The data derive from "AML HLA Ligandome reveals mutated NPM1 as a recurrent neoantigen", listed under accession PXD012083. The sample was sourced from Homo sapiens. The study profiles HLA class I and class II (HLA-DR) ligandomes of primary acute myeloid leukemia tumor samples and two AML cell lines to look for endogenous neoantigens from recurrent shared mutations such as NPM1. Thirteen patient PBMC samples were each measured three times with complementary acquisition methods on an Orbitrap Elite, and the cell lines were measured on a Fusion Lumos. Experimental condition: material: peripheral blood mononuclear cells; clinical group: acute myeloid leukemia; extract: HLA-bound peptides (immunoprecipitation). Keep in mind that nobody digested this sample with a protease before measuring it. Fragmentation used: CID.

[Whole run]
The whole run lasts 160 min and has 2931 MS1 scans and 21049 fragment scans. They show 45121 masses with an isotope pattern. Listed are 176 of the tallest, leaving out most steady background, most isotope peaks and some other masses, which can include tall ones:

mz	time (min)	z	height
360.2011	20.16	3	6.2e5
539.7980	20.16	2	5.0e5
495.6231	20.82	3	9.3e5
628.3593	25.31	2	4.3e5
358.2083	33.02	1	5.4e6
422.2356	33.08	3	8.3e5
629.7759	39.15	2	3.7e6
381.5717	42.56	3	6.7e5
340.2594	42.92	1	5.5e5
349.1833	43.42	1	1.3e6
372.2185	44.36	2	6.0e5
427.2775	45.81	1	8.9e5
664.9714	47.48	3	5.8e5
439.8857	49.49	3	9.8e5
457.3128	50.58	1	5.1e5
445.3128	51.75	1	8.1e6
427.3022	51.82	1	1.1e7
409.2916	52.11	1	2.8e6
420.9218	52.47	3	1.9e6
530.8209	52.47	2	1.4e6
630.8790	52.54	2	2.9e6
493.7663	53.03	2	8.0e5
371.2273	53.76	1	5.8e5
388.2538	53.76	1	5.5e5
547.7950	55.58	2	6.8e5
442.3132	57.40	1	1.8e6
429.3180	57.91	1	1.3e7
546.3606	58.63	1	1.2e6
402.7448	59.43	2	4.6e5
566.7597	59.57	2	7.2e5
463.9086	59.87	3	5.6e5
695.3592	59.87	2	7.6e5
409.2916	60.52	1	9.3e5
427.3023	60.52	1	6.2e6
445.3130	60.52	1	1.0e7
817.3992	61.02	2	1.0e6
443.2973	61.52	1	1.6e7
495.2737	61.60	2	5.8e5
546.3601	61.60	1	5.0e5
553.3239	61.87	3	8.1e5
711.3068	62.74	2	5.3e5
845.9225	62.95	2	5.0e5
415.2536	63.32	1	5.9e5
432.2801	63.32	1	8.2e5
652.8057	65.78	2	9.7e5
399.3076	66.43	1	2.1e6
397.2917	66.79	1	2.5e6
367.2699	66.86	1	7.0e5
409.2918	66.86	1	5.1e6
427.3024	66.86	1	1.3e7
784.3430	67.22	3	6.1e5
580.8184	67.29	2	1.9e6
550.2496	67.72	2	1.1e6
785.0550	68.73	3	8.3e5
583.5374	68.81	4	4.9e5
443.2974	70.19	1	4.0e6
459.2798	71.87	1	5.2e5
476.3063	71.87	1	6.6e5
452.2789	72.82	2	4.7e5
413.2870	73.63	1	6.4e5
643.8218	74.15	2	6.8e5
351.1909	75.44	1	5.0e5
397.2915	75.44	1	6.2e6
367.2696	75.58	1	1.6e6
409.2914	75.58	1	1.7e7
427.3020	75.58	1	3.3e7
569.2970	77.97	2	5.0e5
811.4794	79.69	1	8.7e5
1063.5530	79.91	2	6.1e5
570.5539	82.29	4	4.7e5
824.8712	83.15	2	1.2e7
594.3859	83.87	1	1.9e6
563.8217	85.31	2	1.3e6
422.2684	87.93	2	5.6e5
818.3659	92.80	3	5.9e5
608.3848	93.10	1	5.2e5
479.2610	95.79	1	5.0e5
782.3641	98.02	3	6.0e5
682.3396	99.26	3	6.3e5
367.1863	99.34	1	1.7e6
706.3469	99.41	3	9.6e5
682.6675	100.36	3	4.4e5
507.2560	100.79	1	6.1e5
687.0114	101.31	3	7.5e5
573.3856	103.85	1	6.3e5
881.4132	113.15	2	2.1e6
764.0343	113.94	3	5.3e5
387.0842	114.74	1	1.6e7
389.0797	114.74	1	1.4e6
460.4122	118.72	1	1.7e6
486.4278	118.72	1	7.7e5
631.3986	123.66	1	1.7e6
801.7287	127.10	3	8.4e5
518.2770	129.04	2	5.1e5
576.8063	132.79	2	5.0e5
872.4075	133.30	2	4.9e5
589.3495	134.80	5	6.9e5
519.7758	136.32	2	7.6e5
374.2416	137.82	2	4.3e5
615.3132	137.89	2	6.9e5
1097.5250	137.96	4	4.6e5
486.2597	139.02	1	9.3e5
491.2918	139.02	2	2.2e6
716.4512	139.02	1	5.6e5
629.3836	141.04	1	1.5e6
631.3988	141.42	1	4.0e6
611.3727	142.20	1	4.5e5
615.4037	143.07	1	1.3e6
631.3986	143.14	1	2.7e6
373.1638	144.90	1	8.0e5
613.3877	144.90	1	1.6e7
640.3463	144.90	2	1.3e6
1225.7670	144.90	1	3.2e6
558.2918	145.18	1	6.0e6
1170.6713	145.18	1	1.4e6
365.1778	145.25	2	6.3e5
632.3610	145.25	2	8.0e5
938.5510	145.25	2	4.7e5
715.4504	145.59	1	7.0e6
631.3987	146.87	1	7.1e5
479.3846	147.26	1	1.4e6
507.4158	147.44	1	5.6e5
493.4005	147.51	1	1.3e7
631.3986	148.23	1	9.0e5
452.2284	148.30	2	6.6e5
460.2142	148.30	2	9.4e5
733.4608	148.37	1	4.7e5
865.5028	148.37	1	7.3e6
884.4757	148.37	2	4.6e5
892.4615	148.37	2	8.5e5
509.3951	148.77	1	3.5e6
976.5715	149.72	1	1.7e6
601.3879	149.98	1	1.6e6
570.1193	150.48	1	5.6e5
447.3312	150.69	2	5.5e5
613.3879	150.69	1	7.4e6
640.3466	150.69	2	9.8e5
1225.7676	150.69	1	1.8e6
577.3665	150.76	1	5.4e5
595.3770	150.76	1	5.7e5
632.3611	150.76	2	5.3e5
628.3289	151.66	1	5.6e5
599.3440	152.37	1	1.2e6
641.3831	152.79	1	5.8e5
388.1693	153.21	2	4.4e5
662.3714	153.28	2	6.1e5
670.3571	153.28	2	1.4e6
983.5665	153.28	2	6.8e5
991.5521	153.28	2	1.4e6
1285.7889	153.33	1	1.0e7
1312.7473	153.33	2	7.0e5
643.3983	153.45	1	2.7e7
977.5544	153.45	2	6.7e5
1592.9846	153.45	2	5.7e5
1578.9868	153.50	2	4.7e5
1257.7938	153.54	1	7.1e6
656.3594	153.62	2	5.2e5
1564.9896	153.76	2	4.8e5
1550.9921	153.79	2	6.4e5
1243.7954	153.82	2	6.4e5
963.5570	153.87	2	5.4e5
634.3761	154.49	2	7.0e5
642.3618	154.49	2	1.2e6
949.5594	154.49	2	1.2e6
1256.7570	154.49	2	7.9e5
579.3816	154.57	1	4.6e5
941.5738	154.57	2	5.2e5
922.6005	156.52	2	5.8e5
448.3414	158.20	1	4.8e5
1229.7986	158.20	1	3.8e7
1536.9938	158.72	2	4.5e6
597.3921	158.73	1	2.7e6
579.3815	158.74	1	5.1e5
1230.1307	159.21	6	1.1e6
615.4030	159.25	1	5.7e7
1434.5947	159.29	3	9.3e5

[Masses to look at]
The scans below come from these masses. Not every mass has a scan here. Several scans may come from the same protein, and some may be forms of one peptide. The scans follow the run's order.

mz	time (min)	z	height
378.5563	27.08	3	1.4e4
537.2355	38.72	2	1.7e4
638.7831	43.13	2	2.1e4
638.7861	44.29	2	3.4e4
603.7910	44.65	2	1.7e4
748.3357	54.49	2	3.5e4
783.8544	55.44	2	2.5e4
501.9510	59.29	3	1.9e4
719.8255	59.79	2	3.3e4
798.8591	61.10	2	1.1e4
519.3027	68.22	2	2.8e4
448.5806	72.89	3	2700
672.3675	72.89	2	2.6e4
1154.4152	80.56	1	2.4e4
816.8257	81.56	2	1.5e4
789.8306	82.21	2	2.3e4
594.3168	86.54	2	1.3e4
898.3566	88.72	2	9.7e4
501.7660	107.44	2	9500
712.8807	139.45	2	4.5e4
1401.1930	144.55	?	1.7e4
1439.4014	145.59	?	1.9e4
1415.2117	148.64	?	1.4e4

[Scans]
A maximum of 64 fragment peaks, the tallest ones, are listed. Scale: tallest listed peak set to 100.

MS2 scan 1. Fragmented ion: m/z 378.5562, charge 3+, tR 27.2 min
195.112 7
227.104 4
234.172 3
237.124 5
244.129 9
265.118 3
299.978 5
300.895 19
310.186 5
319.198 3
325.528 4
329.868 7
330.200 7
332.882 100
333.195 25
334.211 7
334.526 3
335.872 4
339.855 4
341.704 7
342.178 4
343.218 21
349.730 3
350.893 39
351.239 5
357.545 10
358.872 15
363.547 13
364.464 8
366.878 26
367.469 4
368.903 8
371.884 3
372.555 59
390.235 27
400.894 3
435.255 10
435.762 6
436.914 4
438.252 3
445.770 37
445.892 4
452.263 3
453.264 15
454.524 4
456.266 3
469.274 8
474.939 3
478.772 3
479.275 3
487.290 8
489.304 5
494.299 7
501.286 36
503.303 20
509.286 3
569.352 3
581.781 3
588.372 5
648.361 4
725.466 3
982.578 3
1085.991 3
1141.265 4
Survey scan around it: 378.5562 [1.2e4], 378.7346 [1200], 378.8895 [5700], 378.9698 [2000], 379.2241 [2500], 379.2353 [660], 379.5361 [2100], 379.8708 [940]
Peak assignments:
| m/z | ion |
|---|---|
| 244.129 | y2 |
| 469.274 | y4 |
| 341.704 | y6++ |
| 452.263 | b4 |
| 509.286 | b5 |
| 333.195 | b6++ |
| 445.770 | b8++ |
| 494.299 | b9++ |
| 227.104 | y2-NH3 |
| 503.303 | y9-NH3++ |
| 648.361 | b6-NH3 |
| 372.555 | precursor-H2O+++ |
Putative peptide: (-17.03)-QARLGRPKPQ (0.75)
Protein: Apolipoprotein B receptor (APOBR, Q0VD83), if the peptide is right

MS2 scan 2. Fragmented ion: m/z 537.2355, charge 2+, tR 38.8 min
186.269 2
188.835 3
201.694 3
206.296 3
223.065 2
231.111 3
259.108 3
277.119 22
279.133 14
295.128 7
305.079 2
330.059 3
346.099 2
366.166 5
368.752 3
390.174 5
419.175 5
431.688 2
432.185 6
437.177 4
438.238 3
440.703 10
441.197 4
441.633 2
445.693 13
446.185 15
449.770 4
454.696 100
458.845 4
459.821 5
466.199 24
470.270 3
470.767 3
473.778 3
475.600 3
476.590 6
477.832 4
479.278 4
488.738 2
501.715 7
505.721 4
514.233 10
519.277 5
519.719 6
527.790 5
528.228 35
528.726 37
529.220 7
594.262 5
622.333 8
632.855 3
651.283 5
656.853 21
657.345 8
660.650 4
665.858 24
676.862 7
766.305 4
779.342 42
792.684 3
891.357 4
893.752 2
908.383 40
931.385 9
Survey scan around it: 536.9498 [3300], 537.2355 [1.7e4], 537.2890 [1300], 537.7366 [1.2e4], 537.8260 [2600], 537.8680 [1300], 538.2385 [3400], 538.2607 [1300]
Peak assignments:
| m/z | ion |
|---|---|
| 295.128 | y2 |
| 931.385 | y9 |
| 501.715 | y10++ |
| 466.199 | b5 |
| 594.262 | b7 |
| 651.283 | b8 |
| 779.342 | b9 |
| 390.174 | b9++ |
| 908.383 | b10 |
| 454.696 | b10++ |
| 277.119 | y2-H2O |
| 891.357 | b10-NH3 |
| 445.693 | b10-H2O++ |
| 446.185 | b10-NH3++ |
| 528.228 | precursor-H2O++ |
| 528.726 | precursor-NH3++ |
Putative peptide: AAGEHAGGQEF (0.99)
Protein: Apolipoprotein B receptor (APOBR, Q0VD83)

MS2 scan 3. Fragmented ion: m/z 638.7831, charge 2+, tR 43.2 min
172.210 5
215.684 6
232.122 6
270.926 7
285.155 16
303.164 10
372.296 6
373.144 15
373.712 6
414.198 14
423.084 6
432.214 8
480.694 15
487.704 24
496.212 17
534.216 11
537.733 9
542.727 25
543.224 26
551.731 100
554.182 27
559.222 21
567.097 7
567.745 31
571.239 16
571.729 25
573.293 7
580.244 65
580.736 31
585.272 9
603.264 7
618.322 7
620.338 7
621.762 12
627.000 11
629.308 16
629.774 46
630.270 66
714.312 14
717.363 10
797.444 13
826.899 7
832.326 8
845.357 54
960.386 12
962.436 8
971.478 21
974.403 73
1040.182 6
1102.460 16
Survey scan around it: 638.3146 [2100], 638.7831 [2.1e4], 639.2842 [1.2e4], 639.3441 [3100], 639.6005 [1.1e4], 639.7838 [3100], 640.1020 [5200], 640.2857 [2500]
Peak assignments:
| m/z | ion |
|---|---|
| 303.164 | y3 |
| 432.214 | y4 |
| 962.436 | y8 |
| 567.745 | y10++ |
| 603.264 | y11++ |
| 585.272 | b6 |
| 714.312 | b7 |
| 845.357 | b8 |
| 974.403 | b9 |
| 487.704 | b9++ |
| 1102.460 | b10 |
| 551.731 | b10++ |
| 580.244 | b11++ |
| 285.155 | y3-H2O |
| 414.198 | y4-H2O |
| 542.727 | b10-H2O++ |
| 543.224 | b10-NH3++ |
| 571.239 | b11-H2O++ |
| 571.729 | b11-NH3++ |
| 629.774 | precursor-H2O++ |
| 630.270 | precursor-NH3++ |
Putative peptide: AAGDNREMEQGV (0.99)
Protein: Apolipoprotein B receptor (APOBR, Q0VD83)

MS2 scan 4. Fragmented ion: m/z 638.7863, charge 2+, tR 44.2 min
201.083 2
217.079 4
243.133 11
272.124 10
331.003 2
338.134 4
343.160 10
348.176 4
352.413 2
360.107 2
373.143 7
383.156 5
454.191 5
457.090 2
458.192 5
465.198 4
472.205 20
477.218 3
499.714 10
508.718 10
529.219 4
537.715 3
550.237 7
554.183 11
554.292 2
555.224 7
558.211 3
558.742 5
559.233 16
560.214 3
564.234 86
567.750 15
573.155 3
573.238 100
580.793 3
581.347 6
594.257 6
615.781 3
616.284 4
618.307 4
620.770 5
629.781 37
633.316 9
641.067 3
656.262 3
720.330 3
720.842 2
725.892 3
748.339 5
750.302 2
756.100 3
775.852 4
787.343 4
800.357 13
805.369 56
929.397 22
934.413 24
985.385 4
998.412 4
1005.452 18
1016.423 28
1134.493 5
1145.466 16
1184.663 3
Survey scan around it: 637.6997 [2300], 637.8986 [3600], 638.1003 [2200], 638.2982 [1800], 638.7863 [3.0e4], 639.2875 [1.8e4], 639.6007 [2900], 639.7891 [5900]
Peak assignments:
| m/z | ion |
|---|---|
| 348.176 | y3 |
| 477.218 | y4 |
| 633.316 | y5 |
| 748.339 | y6 |
| 805.369 | y7 |
| 934.413 | y8 |
| 1005.452 | y9 |
| 1134.493 | y10 |
| 567.750 | y10++ |
| 272.124 | b3 |
| 343.160 | b4 |
| 472.205 | b5 |
| 529.219 | b6 |
| 800.357 | b8 |
| 929.397 | b9 |
| 465.198 | b9++ |
| 1016.423 | b10 |
| 508.718 | b10++ |
| 1145.466 | b11 |
| 573.238 | b11++ |
| 243.133 | y2-H2O |
| 616.284 | y5-NH3 |
| 558.742 | y10-H2O++ |
| 559.233 | y10-NH3++ |
| 594.257 | y11-H2O++ |
| 454.191 | b5-H2O |
| 998.412 | b10-H2O |
| 499.714 | b10-H2O++ |
| 564.234 | b11-H2O++ |
| 629.781 | precursor-H2O++ |
Putative peptide: AAEAEGDRESEL (0.99)
Protein: Apolipoprotein B receptor (APOBR, Q0VD83)

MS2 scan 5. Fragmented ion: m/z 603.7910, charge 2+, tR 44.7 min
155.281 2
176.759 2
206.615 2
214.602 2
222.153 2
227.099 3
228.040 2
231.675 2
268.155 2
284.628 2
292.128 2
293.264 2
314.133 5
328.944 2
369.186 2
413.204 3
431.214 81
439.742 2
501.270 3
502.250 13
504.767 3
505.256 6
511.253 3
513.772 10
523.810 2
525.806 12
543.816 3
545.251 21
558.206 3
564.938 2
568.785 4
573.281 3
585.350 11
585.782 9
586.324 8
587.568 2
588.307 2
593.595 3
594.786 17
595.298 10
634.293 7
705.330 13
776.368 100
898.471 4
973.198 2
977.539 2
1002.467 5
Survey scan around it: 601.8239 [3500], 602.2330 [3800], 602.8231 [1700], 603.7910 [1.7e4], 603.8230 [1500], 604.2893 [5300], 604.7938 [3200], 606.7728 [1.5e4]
Peak assignments:
| m/z | ion |
|---|---|
| 431.214 | y4 |
| 502.250 | y5 |
| 573.281 | y6 |
| 505.256 | b5 |
| 634.293 | b6 |
| 705.330 | b7 |
| 776.368 | b8 |
| 1002.467 | b10 |
| 545.251 | b11++ |
| 413.204 | y4-H2O |
| 594.786 | precursor-H2O++ |
| 314.133 | int(PES) |
Putative peptide: HQAPAEAAPESV (0.99)
Protein: Apolipoprotein B receptor (APOBR, Q0VD83)

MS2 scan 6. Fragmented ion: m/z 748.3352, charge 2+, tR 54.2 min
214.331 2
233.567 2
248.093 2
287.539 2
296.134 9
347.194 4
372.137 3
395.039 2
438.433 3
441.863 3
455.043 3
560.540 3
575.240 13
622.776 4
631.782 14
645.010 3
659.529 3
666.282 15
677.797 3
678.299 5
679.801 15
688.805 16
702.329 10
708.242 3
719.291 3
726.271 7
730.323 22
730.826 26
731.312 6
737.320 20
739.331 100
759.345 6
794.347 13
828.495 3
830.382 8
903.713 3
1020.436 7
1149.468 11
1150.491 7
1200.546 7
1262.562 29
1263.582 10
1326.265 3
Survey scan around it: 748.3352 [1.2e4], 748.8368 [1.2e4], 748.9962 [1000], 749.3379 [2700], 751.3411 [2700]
Peak assignments:
| m/z | ion |
|---|---|
| 347.194 | y3 |
| 702.329 | y6 |
| 759.345 | y7 |
| 830.382 | y8 |
| 1200.546 | y12 |
| 296.134 | b3 |
| 666.282 | b7 |
| 737.320 | b8 |
| 794.347 | b9 |
| 1020.436 | b11 |
| 1149.468 | b12 |
| 575.240 | b12++ |
| 1262.562 | b13 |
| 631.782 | b13++ |
| 688.805 | b14++ |
| 622.776 | b13-H2O++ |
| 679.801 | b14-H2O++ |
| 739.331 | precursor-H2O++ |
Putative peptide: HGTPGSEAGPEELNT (0.99)
Protein: Membrane-spanning 4-domains subfamily A member 3 (MS4A3, Q96HJ5)

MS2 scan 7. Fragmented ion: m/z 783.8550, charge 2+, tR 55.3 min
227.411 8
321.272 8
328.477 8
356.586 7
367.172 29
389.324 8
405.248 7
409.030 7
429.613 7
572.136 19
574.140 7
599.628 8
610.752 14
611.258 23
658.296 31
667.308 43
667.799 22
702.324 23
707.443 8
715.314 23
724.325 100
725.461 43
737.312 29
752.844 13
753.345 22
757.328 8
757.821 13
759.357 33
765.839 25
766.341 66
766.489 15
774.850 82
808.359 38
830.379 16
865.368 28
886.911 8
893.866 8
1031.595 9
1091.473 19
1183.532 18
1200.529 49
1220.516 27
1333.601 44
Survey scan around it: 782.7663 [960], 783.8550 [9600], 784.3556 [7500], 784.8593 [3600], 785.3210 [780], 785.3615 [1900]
Against scan 6, the neutral mass is about 71.04 Da heavier. Recurring here: that scan's y6, y7, y8 and y12. Moved by the same mass: scan 6's b3 to 367.172 (b4 here), b7 to 737.312 (b8 here), b8 to 808.359 (b9 here), b9 to 865.368 (b10 here), b11 to 1091.473 (b12 here).
Peak assignments:
| m/z | ion |
|---|---|
| 702.324 | y6 |
| 759.357 | y7 |
| 830.379 | y8 |
| 1200.529 | y12 |
| 367.172 | b4 |
| 737.312 | b8 |
| 808.359 | b9 |
| 865.368 | b10 |
| 1091.473 | b12 |
| 1220.516 | b13 |
| 610.752 | b13++ |
| 1333.601 | b14 |
| 667.308 | b14++ |
| 724.325 | b15++ |
| 1183.532 | y12-NH3 |
| 658.296 | b14-H2O++ |
| 715.314 | b15-H2O++ |
| 774.850 | precursor-H2O++ |
Putative peptide: AHGTPGSEAGPEELNT (0.99)
Protein: Membrane-spanning 4-domains subfamily A member 3 (MS4A3, Q96HJ5)

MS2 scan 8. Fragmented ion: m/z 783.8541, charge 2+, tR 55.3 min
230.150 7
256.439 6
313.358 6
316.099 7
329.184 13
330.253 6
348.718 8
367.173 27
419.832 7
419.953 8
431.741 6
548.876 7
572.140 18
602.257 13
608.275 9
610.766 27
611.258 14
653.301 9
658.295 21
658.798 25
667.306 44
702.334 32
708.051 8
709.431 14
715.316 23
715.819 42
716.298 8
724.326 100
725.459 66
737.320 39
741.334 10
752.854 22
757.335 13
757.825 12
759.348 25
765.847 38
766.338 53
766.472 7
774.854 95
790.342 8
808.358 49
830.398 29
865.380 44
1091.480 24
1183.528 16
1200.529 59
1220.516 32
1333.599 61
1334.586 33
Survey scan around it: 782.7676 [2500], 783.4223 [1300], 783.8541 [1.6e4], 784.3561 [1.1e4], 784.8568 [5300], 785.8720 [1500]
The same precursor as scan 7 and at about the same time. The peaks in common include that scan's b13++, b14, b14++, b15++, y6, y7, y8 and y12.
Peak assignments:
| m/z | ion |
|---|---|
| 702.334 | y6 |
| 759.348 | y7 |
| 830.398 | y8 |
| 1200.529 | y12 |
| 367.173 | b4 |
| 608.275 | b7 |
| 737.320 | b8 |
| 808.358 | b9 |
| 865.380 | b10 |
| 1091.480 | b12 |
| 1220.516 | b13 |
| 610.766 | b13++ |
| 1333.599 | b14 |
| 667.306 | b14++ |
| 724.326 | b15++ |
| 329.184 | y3-H2O |
| 741.334 | y7-H2O |
| 790.342 | b9-H2O |
| 658.295 | b14-H2O++ |
| 715.316 | b15-H2O++ |
| 715.819 | b15-NH3++ |
| 774.854 | precursor-H2O++ |
| 658.798 | b14-H2O++ 13C |
Putative peptide: AHGTPGSEAGPEELNT (0.99)
Protein: Membrane-spanning 4-domains subfamily A member 3 (MS4A3, Q96HJ5)

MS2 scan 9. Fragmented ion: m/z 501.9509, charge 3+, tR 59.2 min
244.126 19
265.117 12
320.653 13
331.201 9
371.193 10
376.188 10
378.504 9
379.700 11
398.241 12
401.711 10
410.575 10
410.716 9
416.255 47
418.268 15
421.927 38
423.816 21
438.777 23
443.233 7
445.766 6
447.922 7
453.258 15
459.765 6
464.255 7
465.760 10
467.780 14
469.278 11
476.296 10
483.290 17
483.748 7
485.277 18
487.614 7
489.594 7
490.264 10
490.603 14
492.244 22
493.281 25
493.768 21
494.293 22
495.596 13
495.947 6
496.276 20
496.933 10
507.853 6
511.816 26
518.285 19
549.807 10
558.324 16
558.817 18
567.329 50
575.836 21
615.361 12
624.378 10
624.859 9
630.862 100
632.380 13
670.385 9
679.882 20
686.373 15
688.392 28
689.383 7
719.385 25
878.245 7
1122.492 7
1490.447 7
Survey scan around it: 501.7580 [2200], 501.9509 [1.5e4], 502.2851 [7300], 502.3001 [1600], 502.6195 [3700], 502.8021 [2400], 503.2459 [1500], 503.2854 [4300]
Peak assignments:
| m/z | ion |
|---|---|
| 244.126 | y2 |
| 469.278 | y4 |
| 398.241 | y7++ |
| 476.296 | y8++ |
| 511.816 | y9++ |
| 575.836 | y10++ |
| 632.380 | y11++ |
| 421.927 | y11+++ |
| 518.285 | b9++ |
| 630.862 | b11++ |
| 467.780 | y8-NH3++ |
| 567.329 | y10-NH3++ |
| 688.392 | y12-NH3++ |
| 670.385 | b12-H2O++ |
| 495.947 | precursor-H2O+++ |
| 496.276 | precursor-NH3+++ |
| 371.193 | int(ELQ) |
Putative peptide: (-17.03)-QELQARLGRPKPQ (0.99)
Protein: Apolipoprotein B receptor (APOBR, Q0VD83)

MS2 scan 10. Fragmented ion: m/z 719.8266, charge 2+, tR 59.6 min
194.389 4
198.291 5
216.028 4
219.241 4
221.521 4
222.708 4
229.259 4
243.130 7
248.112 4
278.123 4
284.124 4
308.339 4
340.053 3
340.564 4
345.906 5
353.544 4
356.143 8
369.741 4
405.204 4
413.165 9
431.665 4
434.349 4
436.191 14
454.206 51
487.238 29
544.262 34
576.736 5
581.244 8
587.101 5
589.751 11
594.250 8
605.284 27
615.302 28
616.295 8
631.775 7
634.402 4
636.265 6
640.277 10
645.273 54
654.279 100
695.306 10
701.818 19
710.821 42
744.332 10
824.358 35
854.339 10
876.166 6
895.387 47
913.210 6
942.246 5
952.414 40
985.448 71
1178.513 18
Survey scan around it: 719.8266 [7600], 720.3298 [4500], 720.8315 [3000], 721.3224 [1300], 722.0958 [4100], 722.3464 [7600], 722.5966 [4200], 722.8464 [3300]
Peak assignments:
| m/z | ion |
|---|---|
| 487.238 | y4 |
| 544.262 | y5 |
| 615.302 | y6 |
| 744.332 | y7 |
| 985.448 | y10 |
| 454.206 | b5 |
| 695.306 | b8 |
| 824.358 | b9 |
| 895.387 | b10 |
| 952.414 | b11 |
| 1178.513 | b13 |
| 589.751 | b13++ |
| 654.279 | b14++ |
| 243.130 | y2-H2O |
| 631.775 | y13-H2O++ |
| 278.123 | b3-H2O |
| 436.191 | b5-H2O |
| 645.273 | b14-H2O++ |
| 710.821 | precursor-H2O++ |
| 284.124 | int(GPE) |
| 356.143 | int(PEE) |
| 413.165 | int(GPEE) |
Putative peptide: SAHGTPGSEAGPEEL (0.99)
Protein: Membrane-spanning 4-domains subfamily A member 3 (MS4A3, Q96HJ5)

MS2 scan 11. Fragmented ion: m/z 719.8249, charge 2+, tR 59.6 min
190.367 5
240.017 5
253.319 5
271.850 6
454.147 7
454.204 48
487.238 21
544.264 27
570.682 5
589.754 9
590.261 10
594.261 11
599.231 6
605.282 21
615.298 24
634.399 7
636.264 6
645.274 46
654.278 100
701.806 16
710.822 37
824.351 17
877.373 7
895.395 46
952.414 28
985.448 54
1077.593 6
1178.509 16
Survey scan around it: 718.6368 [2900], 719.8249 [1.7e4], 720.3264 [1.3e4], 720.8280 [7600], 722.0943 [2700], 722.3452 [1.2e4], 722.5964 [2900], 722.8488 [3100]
Same precursor as scan 10 and at about the same time. The peaks in common include scan 10's b11, b13, b13++, b14++, y4, y5, y6 and y10.
Peak assignments:
| m/z | ion |
|---|---|
| 487.238 | y4 |
| 544.264 | y5 |
| 615.298 | y6 |
| 985.448 | y10 |
| 454.204 | b5 |
| 824.351 | b9 |
| 895.395 | b10 |
| 952.414 | b11 |
| 1178.509 | b13 |
| 589.754 | b13++ |
| 654.278 | b14++ |
| 590.261 | b7-H2O |
| 877.373 | b10-H2O |
| 645.274 | b14-H2O++ |
| 710.822 | precursor-H2O++ |
Putative peptide: SAHGTPGSEAGPEEL (0.90)
Protein: Membrane-spanning 4-domains subfamily A member 3 (MS4A3, Q96HJ5)

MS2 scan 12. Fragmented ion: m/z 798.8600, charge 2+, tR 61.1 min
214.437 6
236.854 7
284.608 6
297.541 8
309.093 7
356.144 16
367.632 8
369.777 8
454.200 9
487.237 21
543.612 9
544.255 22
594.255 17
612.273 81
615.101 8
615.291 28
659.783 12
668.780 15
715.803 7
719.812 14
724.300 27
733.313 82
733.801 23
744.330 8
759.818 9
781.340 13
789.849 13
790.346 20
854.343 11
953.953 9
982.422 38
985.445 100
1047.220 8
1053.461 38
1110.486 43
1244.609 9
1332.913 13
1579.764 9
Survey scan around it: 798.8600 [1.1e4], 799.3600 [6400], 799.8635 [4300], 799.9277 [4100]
Compared with scan 10, this peptide measures about 158.07 Da heavier. Shared peaks include that scan's y4, y5, y6, y7 and y10. Shifted by that mass, divided by the ion's charge: scan 10's b5 to 612.273 (b7 here), b9 to 982.422 (b11 here), b10 to 1053.461 (b12 here), b11 to 1110.486 (b13 here), b13++ to 668.780 (b15++ here).
Peak assignments:
| m/z | ion |
|---|---|
| 487.237 | y4 |
| 544.255 | y5 |
| 615.291 | y6 |
| 744.330 | y7 |
| 985.445 | y10 |
| 719.812 | y15++ |
| 454.200 | b5 |
| 612.273 | b7 |
| 982.422 | b11 |
| 1053.461 | b12 |
| 1110.486 | b13 |
| 668.780 | b15++ |
| 733.313 | b16++ |
| 594.255 | b7-H2O |
| 659.783 | b15-H2O++ |
| 724.300 | b16-H2O++ |
| 789.849 | precursor-H2O++ |
| 790.346 | precursor-NH3++ |
| 356.144 | int(PEE) |
Putative peptide: SASAHGTPGSEAGPEEL (0.99)
Protein: Membrane-spanning 4-domains subfamily A member 3 (MS4A3, Q96HJ5)

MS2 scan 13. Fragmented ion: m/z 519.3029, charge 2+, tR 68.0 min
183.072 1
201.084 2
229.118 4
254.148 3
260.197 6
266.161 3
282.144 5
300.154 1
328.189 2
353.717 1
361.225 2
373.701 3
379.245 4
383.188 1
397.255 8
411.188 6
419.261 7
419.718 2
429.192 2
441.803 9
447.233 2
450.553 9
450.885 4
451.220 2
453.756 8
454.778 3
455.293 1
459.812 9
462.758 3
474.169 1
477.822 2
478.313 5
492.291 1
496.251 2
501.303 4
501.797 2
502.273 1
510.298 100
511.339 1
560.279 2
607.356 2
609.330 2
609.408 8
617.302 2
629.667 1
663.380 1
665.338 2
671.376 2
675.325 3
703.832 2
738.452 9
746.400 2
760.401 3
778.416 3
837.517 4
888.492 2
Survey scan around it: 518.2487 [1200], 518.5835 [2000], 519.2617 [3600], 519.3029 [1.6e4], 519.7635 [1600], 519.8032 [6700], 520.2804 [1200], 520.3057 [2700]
Peak assignments:
| m/z | ion |
|---|---|
| 260.197 | y2 |
| 397.255 | y3 |
| 609.408 | y5 |
| 738.452 | y6 |
| 837.517 | y7 |
| 419.261 | y7++ |
| 454.778 | y8++ |
| 201.084 | b2 |
| 300.154 | b3 |
| 429.192 | b4 |
| 778.416 | b7 |
| 453.756 | b8++ |
| 379.245 | y3-H2O |
| 282.144 | b3-H2O |
| 411.188 | b4-H2O |
| 760.401 | b7-H2O |
| 888.492 | b8-H2O |
| 510.298 | precursor-H2O++ |
| 229.118 | int(VE) |
| 266.161 | int(HK) |
| 478.313 | int(VIHK) |
Putative peptide: EAVEVIHKL (0.99)
Protein: Putative neutrophil cytosol factor 1B (NCF1B, A6NI72) (or a close relative)

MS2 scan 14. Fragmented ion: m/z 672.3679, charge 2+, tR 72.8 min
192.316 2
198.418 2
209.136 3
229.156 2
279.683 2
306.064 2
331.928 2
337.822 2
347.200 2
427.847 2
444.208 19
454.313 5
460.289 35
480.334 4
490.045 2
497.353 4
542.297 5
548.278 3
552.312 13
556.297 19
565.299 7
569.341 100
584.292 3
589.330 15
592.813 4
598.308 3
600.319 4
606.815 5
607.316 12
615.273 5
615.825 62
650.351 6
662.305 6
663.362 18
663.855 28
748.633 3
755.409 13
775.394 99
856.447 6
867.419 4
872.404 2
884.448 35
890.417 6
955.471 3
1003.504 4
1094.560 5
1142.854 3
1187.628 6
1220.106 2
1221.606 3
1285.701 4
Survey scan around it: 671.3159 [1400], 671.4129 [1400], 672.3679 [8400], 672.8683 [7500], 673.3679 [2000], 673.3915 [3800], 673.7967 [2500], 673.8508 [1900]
Peak assignments:
| m/z | ion |
|---|---|
| 460.289 | y4 |
| 589.330 | y5 |
| 775.394 | y7 |
| 890.417 | y8 |
| 1003.504 | y9 |
| 1187.628 | y11 |
| 454.313 | b4 |
| 569.341 | b5 |
| 755.409 | b7 |
| 884.448 | b8 |
| 556.297 | b10++ |
| 606.815 | b11++ |
| 872.404 | y8-H2O |
| 552.312 | b5-NH3 |
| 867.419 | b8-NH3 |
| 1094.560 | b10-NH3 |
| 598.308 | b11-NH3++ |
| 856.447 | a8 |
| 663.362 | precursor-H2O++ |
| 663.855 | precursor-NH3++ |
Putative peptide: RAILDGEEARTI (0.99)
Protein: Apolipoprotein B receptor (APOBR, Q0VD83)

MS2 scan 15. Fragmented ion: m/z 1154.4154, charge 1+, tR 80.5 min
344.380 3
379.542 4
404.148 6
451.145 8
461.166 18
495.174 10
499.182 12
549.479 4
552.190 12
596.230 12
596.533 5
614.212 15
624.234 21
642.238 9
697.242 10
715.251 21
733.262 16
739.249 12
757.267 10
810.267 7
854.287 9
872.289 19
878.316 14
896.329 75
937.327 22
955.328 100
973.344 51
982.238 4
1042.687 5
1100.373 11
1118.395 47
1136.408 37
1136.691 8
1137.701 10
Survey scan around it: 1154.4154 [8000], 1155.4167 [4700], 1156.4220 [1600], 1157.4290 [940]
Peak assignments:
| m/z | ion |
|---|---|
| 733.262 | y6 |
| 896.329 | y7 |
| 642.238 | b5 |
| 757.267 | b6 |
| 872.289 | b7 |
| 973.344 | b8 |
| 495.174 | y4-H2O |
| 715.251 | y6-H2O |
| 878.316 | y7-H2O |
| 461.166 | b4-H2O |
| 624.234 | b5-H2O |
| 739.249 | b6-H2O |
| 854.287 | b7-H2O |
| 955.328 | b8-H2O |
| 1136.408 | precursor-H2O |
| 451.145 | int(GYDD) |
| 499.182 | int(YGYD) |
Putative peptide: EEYGYDDTY (0.99)
Protein: KH domain-containing, RNA-binding, signal transduction-associated protein 1 (KHDRBS1, Q07666)

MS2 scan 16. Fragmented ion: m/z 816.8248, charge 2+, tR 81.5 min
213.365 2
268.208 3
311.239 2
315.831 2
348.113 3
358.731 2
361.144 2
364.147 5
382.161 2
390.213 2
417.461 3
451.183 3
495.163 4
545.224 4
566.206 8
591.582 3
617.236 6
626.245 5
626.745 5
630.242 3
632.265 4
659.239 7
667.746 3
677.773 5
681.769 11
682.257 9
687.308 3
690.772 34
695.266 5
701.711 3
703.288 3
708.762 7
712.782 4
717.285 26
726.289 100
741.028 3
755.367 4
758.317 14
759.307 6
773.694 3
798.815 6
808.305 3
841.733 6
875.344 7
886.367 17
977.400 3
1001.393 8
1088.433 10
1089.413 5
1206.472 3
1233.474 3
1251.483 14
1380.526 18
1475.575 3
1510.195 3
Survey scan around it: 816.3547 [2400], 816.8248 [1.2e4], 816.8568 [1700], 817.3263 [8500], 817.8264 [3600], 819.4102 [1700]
Peak assignments:
| m/z | ion |
|---|---|
| 382.161 | y3 |
| 545.224 | y4 |
| 632.265 | y5 |
| 875.344 | y7 |
| 677.773 | y12++ |
| 759.307 | y13++ |
| 659.239 | b6 |
| 758.317 | b7 |
| 886.367 | b8 |
| 1001.393 | b9 |
| 1088.433 | b10 |
| 1251.483 | b11 |
| 626.245 | b11++ |
| 1380.526 | b12 |
| 690.772 | b12++ |
| 726.289 | b13++ |
| 364.147 | y3-H2O |
| 1233.474 | b11-H2O |
| 617.236 | b11-H2O++ |
| 681.769 | b12-H2O++ |
| 682.257 | b12-NH3++ |
| 717.285 | b13-H2O++ |
| 808.305 | precursor-NH3++ |
| 451.183 | int(SYEA) |
| 626.745 | b11++ 13C |
Putative peptide: DYGHGEVQDSYEAY (0.99)
Protein: KH domain-containing, RNA-binding, signal transduction-associated protein 1 (KHDRBS1, Q07666)

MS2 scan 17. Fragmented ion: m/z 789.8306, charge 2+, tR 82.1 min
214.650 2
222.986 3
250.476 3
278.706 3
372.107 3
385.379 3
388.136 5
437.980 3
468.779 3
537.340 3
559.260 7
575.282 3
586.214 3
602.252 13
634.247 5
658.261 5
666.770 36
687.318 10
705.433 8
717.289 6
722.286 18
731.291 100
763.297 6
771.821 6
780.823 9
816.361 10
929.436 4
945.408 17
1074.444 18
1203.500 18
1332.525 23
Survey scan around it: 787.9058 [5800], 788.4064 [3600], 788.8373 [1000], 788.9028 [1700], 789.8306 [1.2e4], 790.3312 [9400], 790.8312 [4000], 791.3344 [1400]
Peak assignments:
| m/z | ion |
|---|---|
| 763.297 | y6 |
| 559.260 | b4 |
| 687.318 | b5 |
| 816.361 | b6 |
| 945.408 | b7 |
| 1074.444 | b8 |
| 1203.500 | b9 |
| 602.252 | b9++ |
| 1332.525 | b10 |
| 666.770 | b10++ |
| 731.291 | b11++ |
| 658.261 | b10-NH3++ |
| 722.286 | b11-H2O++ |
| 780.823 | precursor-H2O++ |
| 388.136 | int(EEE) |
Putative peptide: RSWEQEEEEEEV (0.99)
Protein: Apolipoprotein B receptor (APOBR, Q0VD83)

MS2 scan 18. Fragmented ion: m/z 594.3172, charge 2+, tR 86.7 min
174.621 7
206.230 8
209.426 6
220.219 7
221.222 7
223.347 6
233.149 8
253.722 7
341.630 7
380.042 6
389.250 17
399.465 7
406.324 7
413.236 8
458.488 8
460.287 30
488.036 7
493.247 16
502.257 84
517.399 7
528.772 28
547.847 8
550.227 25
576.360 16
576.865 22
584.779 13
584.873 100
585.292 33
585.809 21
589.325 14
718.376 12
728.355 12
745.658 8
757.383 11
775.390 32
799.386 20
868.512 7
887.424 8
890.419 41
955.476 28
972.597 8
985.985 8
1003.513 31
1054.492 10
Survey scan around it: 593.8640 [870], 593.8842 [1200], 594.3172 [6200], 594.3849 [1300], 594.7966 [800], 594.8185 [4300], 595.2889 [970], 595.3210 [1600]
Relative to scan 14, the neutral mass is about 156.10 Da lighter. Recurring here: that scan's y4, y5, y7, y8 and y9. Shifted by that mass, divided by the ion's charge: that scan's b5 to 413.236 (b4 here), b8 to 728.355 (b7 here), b11++ to 528.772 (b10++ here).
Peak assignments:
| m/z | ion |
|---|---|
| 233.149 | y2 |
| 389.250 | y3 |
| 460.287 | y4 |
| 589.325 | y5 |
| 718.376 | y6 |
| 775.390 | y7 |
| 890.419 | y8 |
| 1003.513 | y9 |
| 502.257 | y9++ |
| 413.236 | b4 |
| 728.355 | b7 |
| 799.386 | b8 |
| 955.476 | b9 |
| 528.772 | b10++ |
| 757.383 | y7-H2O |
| 493.247 | y9-H2O++ |
| 585.809 | precursor-NH3++ |
Putative peptide: AILDGEEARTI (0.99)
Protein: Apolipoprotein B receptor (APOBR, Q0VD83)

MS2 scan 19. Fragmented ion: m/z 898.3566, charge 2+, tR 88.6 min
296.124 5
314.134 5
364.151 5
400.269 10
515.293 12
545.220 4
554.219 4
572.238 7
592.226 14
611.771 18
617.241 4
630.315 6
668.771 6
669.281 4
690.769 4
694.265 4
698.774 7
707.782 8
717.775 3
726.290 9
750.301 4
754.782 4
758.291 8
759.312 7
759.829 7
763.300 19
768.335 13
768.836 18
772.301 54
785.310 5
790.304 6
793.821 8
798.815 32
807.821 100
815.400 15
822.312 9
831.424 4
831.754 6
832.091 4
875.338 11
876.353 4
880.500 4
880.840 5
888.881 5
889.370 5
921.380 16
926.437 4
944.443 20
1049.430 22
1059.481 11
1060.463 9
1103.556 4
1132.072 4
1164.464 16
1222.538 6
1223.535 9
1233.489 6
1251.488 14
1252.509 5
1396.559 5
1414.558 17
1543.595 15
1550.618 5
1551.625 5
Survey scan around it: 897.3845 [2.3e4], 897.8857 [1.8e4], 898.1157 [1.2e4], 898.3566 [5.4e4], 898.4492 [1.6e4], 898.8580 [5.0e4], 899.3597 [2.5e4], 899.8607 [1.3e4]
Compared with scan 16, the neutral mass is about 163.06 Da heavier. The peaks in common include scan 16's y4, y7 and y13++. Moved by the same mass: that scan's b6 to 822.312 (b7 here), b7 to 921.380 (b8 here), b8 to 1049.430 (b9 here), b9 to 1164.464 (b10 here), b10 to 1251.488 (b11 here).
Peak assignments:
| m/z | ion |
|---|---|
| 545.220 | y4 |
| 875.338 | y7 |
| 759.312 | y13++ |
| 822.312 | b7 |
| 921.380 | b8 |
| 1049.430 | b9 |
| 1164.464 | b10 |
| 1251.488 | b11 |
| 1414.558 | b12 |
| 707.782 | b12++ |
| 1543.595 | b13 |
| 772.301 | b13++ |
| 807.821 | b14++ |
| 364.151 | y3-H2O |
| 668.771 | y12-H2O++ |
| 750.301 | y13-H2O++ |
| 1233.489 | b11-H2O |
| 617.241 | b11-H2O++ |
| 1396.559 | b12-H2O |
| 698.774 | b12-H2O++ |
| 763.300 | b13-H2O++ |
| 798.815 | b14-H2O++ |
Putative peptide: YDYGHGEVQDSYEAY (0.99)
Protein: KH domain-containing, RNA-binding, signal transduction-associated protein 1 (KHDRBS1, Q07666)

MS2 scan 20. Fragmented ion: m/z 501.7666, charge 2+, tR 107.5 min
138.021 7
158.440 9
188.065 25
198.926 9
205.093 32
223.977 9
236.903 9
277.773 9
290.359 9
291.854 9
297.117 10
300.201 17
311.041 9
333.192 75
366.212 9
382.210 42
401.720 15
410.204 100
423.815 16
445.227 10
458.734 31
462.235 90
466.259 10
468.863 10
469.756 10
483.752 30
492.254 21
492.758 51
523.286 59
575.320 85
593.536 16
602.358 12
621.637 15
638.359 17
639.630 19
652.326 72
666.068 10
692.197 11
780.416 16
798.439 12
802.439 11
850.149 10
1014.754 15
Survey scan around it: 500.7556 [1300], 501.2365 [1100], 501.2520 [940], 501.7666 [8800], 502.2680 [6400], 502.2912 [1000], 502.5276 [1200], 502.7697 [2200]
Peak assignments:
| m/z | ion |
|---|---|
| 205.093 | y1 |
| 333.192 | y2 |
| 462.235 | y3 |
| 575.320 | y4 |
| 802.439 | y7 |
| 401.720 | y7++ |
| 798.439 | b8 |
| 297.117 | b4-H2O |
| 410.204 | b5-H2O |
| 523.286 | b6-H2O |
| 652.326 | b7-H2O |
| 780.416 | b8-H2O |
| 492.758 | precursor-H2O++ |
Putative peptide: EAGGLLEKW (0.99)
Protein: Apolipoprotein B receptor (APOBR, Q0VD83)

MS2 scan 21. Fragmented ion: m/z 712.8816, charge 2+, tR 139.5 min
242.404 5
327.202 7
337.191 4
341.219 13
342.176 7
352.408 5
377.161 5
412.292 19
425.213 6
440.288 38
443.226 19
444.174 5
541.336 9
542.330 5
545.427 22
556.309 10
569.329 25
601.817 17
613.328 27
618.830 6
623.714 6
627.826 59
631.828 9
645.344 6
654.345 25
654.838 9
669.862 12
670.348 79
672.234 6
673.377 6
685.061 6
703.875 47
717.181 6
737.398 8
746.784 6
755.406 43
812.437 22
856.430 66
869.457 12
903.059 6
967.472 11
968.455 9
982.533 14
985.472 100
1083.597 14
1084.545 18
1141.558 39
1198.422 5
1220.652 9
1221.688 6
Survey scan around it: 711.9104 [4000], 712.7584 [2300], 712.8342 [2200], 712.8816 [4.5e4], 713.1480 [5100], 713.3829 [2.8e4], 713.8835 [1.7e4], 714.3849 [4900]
Peak assignments:
| m/z | ion |
|---|---|
| 342.176 | y3 |
| 443.226 | y4 |
| 556.309 | y5 |
| 613.328 | y6 |
| 670.348 | y7 |
| 856.430 | y8 |
| 985.472 | y9 |
| 1084.545 | y10 |
| 1141.558 | y11 |
| 627.826 | y12++ |
| 341.219 | b4 |
| 440.288 | b5 |
| 569.329 | b6 |
| 755.406 | b7 |
| 812.437 | b8 |
| 869.457 | b9 |
| 982.533 | b10 |
| 1083.597 | b11 |
| 1220.652 | b12 |
| 654.345 | b13++ |
| 425.213 | y4-H2O |
| 967.472 | y9-H2O |
| 618.830 | y12-H2O++ |
| 737.398 | b7-H2O |
| 601.817 | b12-H2O++ |
| 645.344 | b13-H2O++ |
| 412.292 | a5 |
| 541.336 | a6 |
| 703.875 | precursor-H2O++ |
Putative peptide: GLLGVEWGGLTHSV (0.99)
Protein: Apolipoprotein B receptor (APOBR, Q0VD83)

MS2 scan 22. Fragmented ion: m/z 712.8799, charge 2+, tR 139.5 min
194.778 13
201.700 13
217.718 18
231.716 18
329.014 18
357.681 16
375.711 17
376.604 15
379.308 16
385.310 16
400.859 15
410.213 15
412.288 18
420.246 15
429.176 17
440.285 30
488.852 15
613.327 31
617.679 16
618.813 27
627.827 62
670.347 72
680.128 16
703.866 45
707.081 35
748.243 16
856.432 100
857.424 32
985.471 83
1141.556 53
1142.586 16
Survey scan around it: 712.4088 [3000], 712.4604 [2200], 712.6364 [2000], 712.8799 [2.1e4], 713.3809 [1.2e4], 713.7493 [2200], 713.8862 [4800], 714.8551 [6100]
Same precursor as scan 21 and at about the same time. Recurring here: scan 21's b5, y6, y7, y8, y9, y11 and y12++.
Peak assignments:
| m/z | ion |
|---|---|
| 613.327 | y6 |
| 670.347 | y7 |
| 856.432 | y8 |
| 985.471 | y9 |
| 1141.556 | y11 |
| 627.827 | y12++ |
| 440.285 | b5 |
| 618.813 | y12-H2O++ |
| 412.288 | a5 |
| 703.866 | precursor-H2O++ |
Putative peptide: GLLGVEWGGLTHSV (0.90)
Protein: Apolipoprotein B receptor (APOBR, Q0VD83)

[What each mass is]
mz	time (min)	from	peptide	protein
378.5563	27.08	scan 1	(-17.03)-QARLGRPKPQ (uncertain)	APOBR, if the peptide is right
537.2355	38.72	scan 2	AAGEHAGGQEF	APOBR
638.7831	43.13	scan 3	AAGDNREMEQGV	APOBR
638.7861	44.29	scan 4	AAEAEGDRESEL	APOBR
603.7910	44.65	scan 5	HQAPAEAAPESV	APOBR
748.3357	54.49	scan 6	HGTPGSEAGPEELNT	MS4A3
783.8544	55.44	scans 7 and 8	AHGTPGSEAGPEELNT	MS4A3
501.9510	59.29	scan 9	(-17.03)-QELQARLGRPKPQ	APOBR
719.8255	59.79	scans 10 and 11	SAHGTPGSEAGPEEL	MS4A3
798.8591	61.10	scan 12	SASAHGTPGSEAGPEEL	MS4A3
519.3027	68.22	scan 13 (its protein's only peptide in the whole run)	EAVEVIHKL	NCF1B (or a close relative) (rests on one peptide)
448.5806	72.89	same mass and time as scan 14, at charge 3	RAILDGEEARTI	APOBR
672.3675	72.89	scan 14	RAILDGEEARTI	APOBR
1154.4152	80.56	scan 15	EEYGYDDTY	KHDRBS1
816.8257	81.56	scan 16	DYGHGEVQDSYEAY	KHDRBS1
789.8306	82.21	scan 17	RSWEQEEEEEEV	APOBR
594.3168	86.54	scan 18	AILDGEEARTI	APOBR
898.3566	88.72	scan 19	YDYGHGEVQDSYEAY	KHDRBS1
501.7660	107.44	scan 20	EAGGLLEKW	APOBR
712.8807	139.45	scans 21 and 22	GLLGVEWGGLTHSV	APOBR
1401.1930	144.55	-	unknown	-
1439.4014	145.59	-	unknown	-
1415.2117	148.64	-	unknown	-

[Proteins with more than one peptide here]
- Scans 2, 3, 4, 5, 9, 14, 17, 18, 20, 21 and 22: 10 peptides of Apolipoprotein B receptor (APOBR, Q0VD83). These scans cover residues 174-185, 217-228, 293-304, 545-558, 659-670, 799-809, 873-881, 952-963 and 1085-1097 of its 1097 residues. Scan 1 may belong here too.
- Scans 6, 7, 8, 10, 11 and 12: 4 peptides of Membrane-spanning 4-domains subfamily A member 3 (MS4A3, Q96HJ5). These scans cover residues 13-31 of its 214 residues.
- Scans 15, 16 and 19: 3 peptides of KH domain-containing, RNA-binding, signal transduction-associated protein 1 (KHDRBS1, Q07666). These scans cover residues 367-375 and 397-411 of its 443 residues.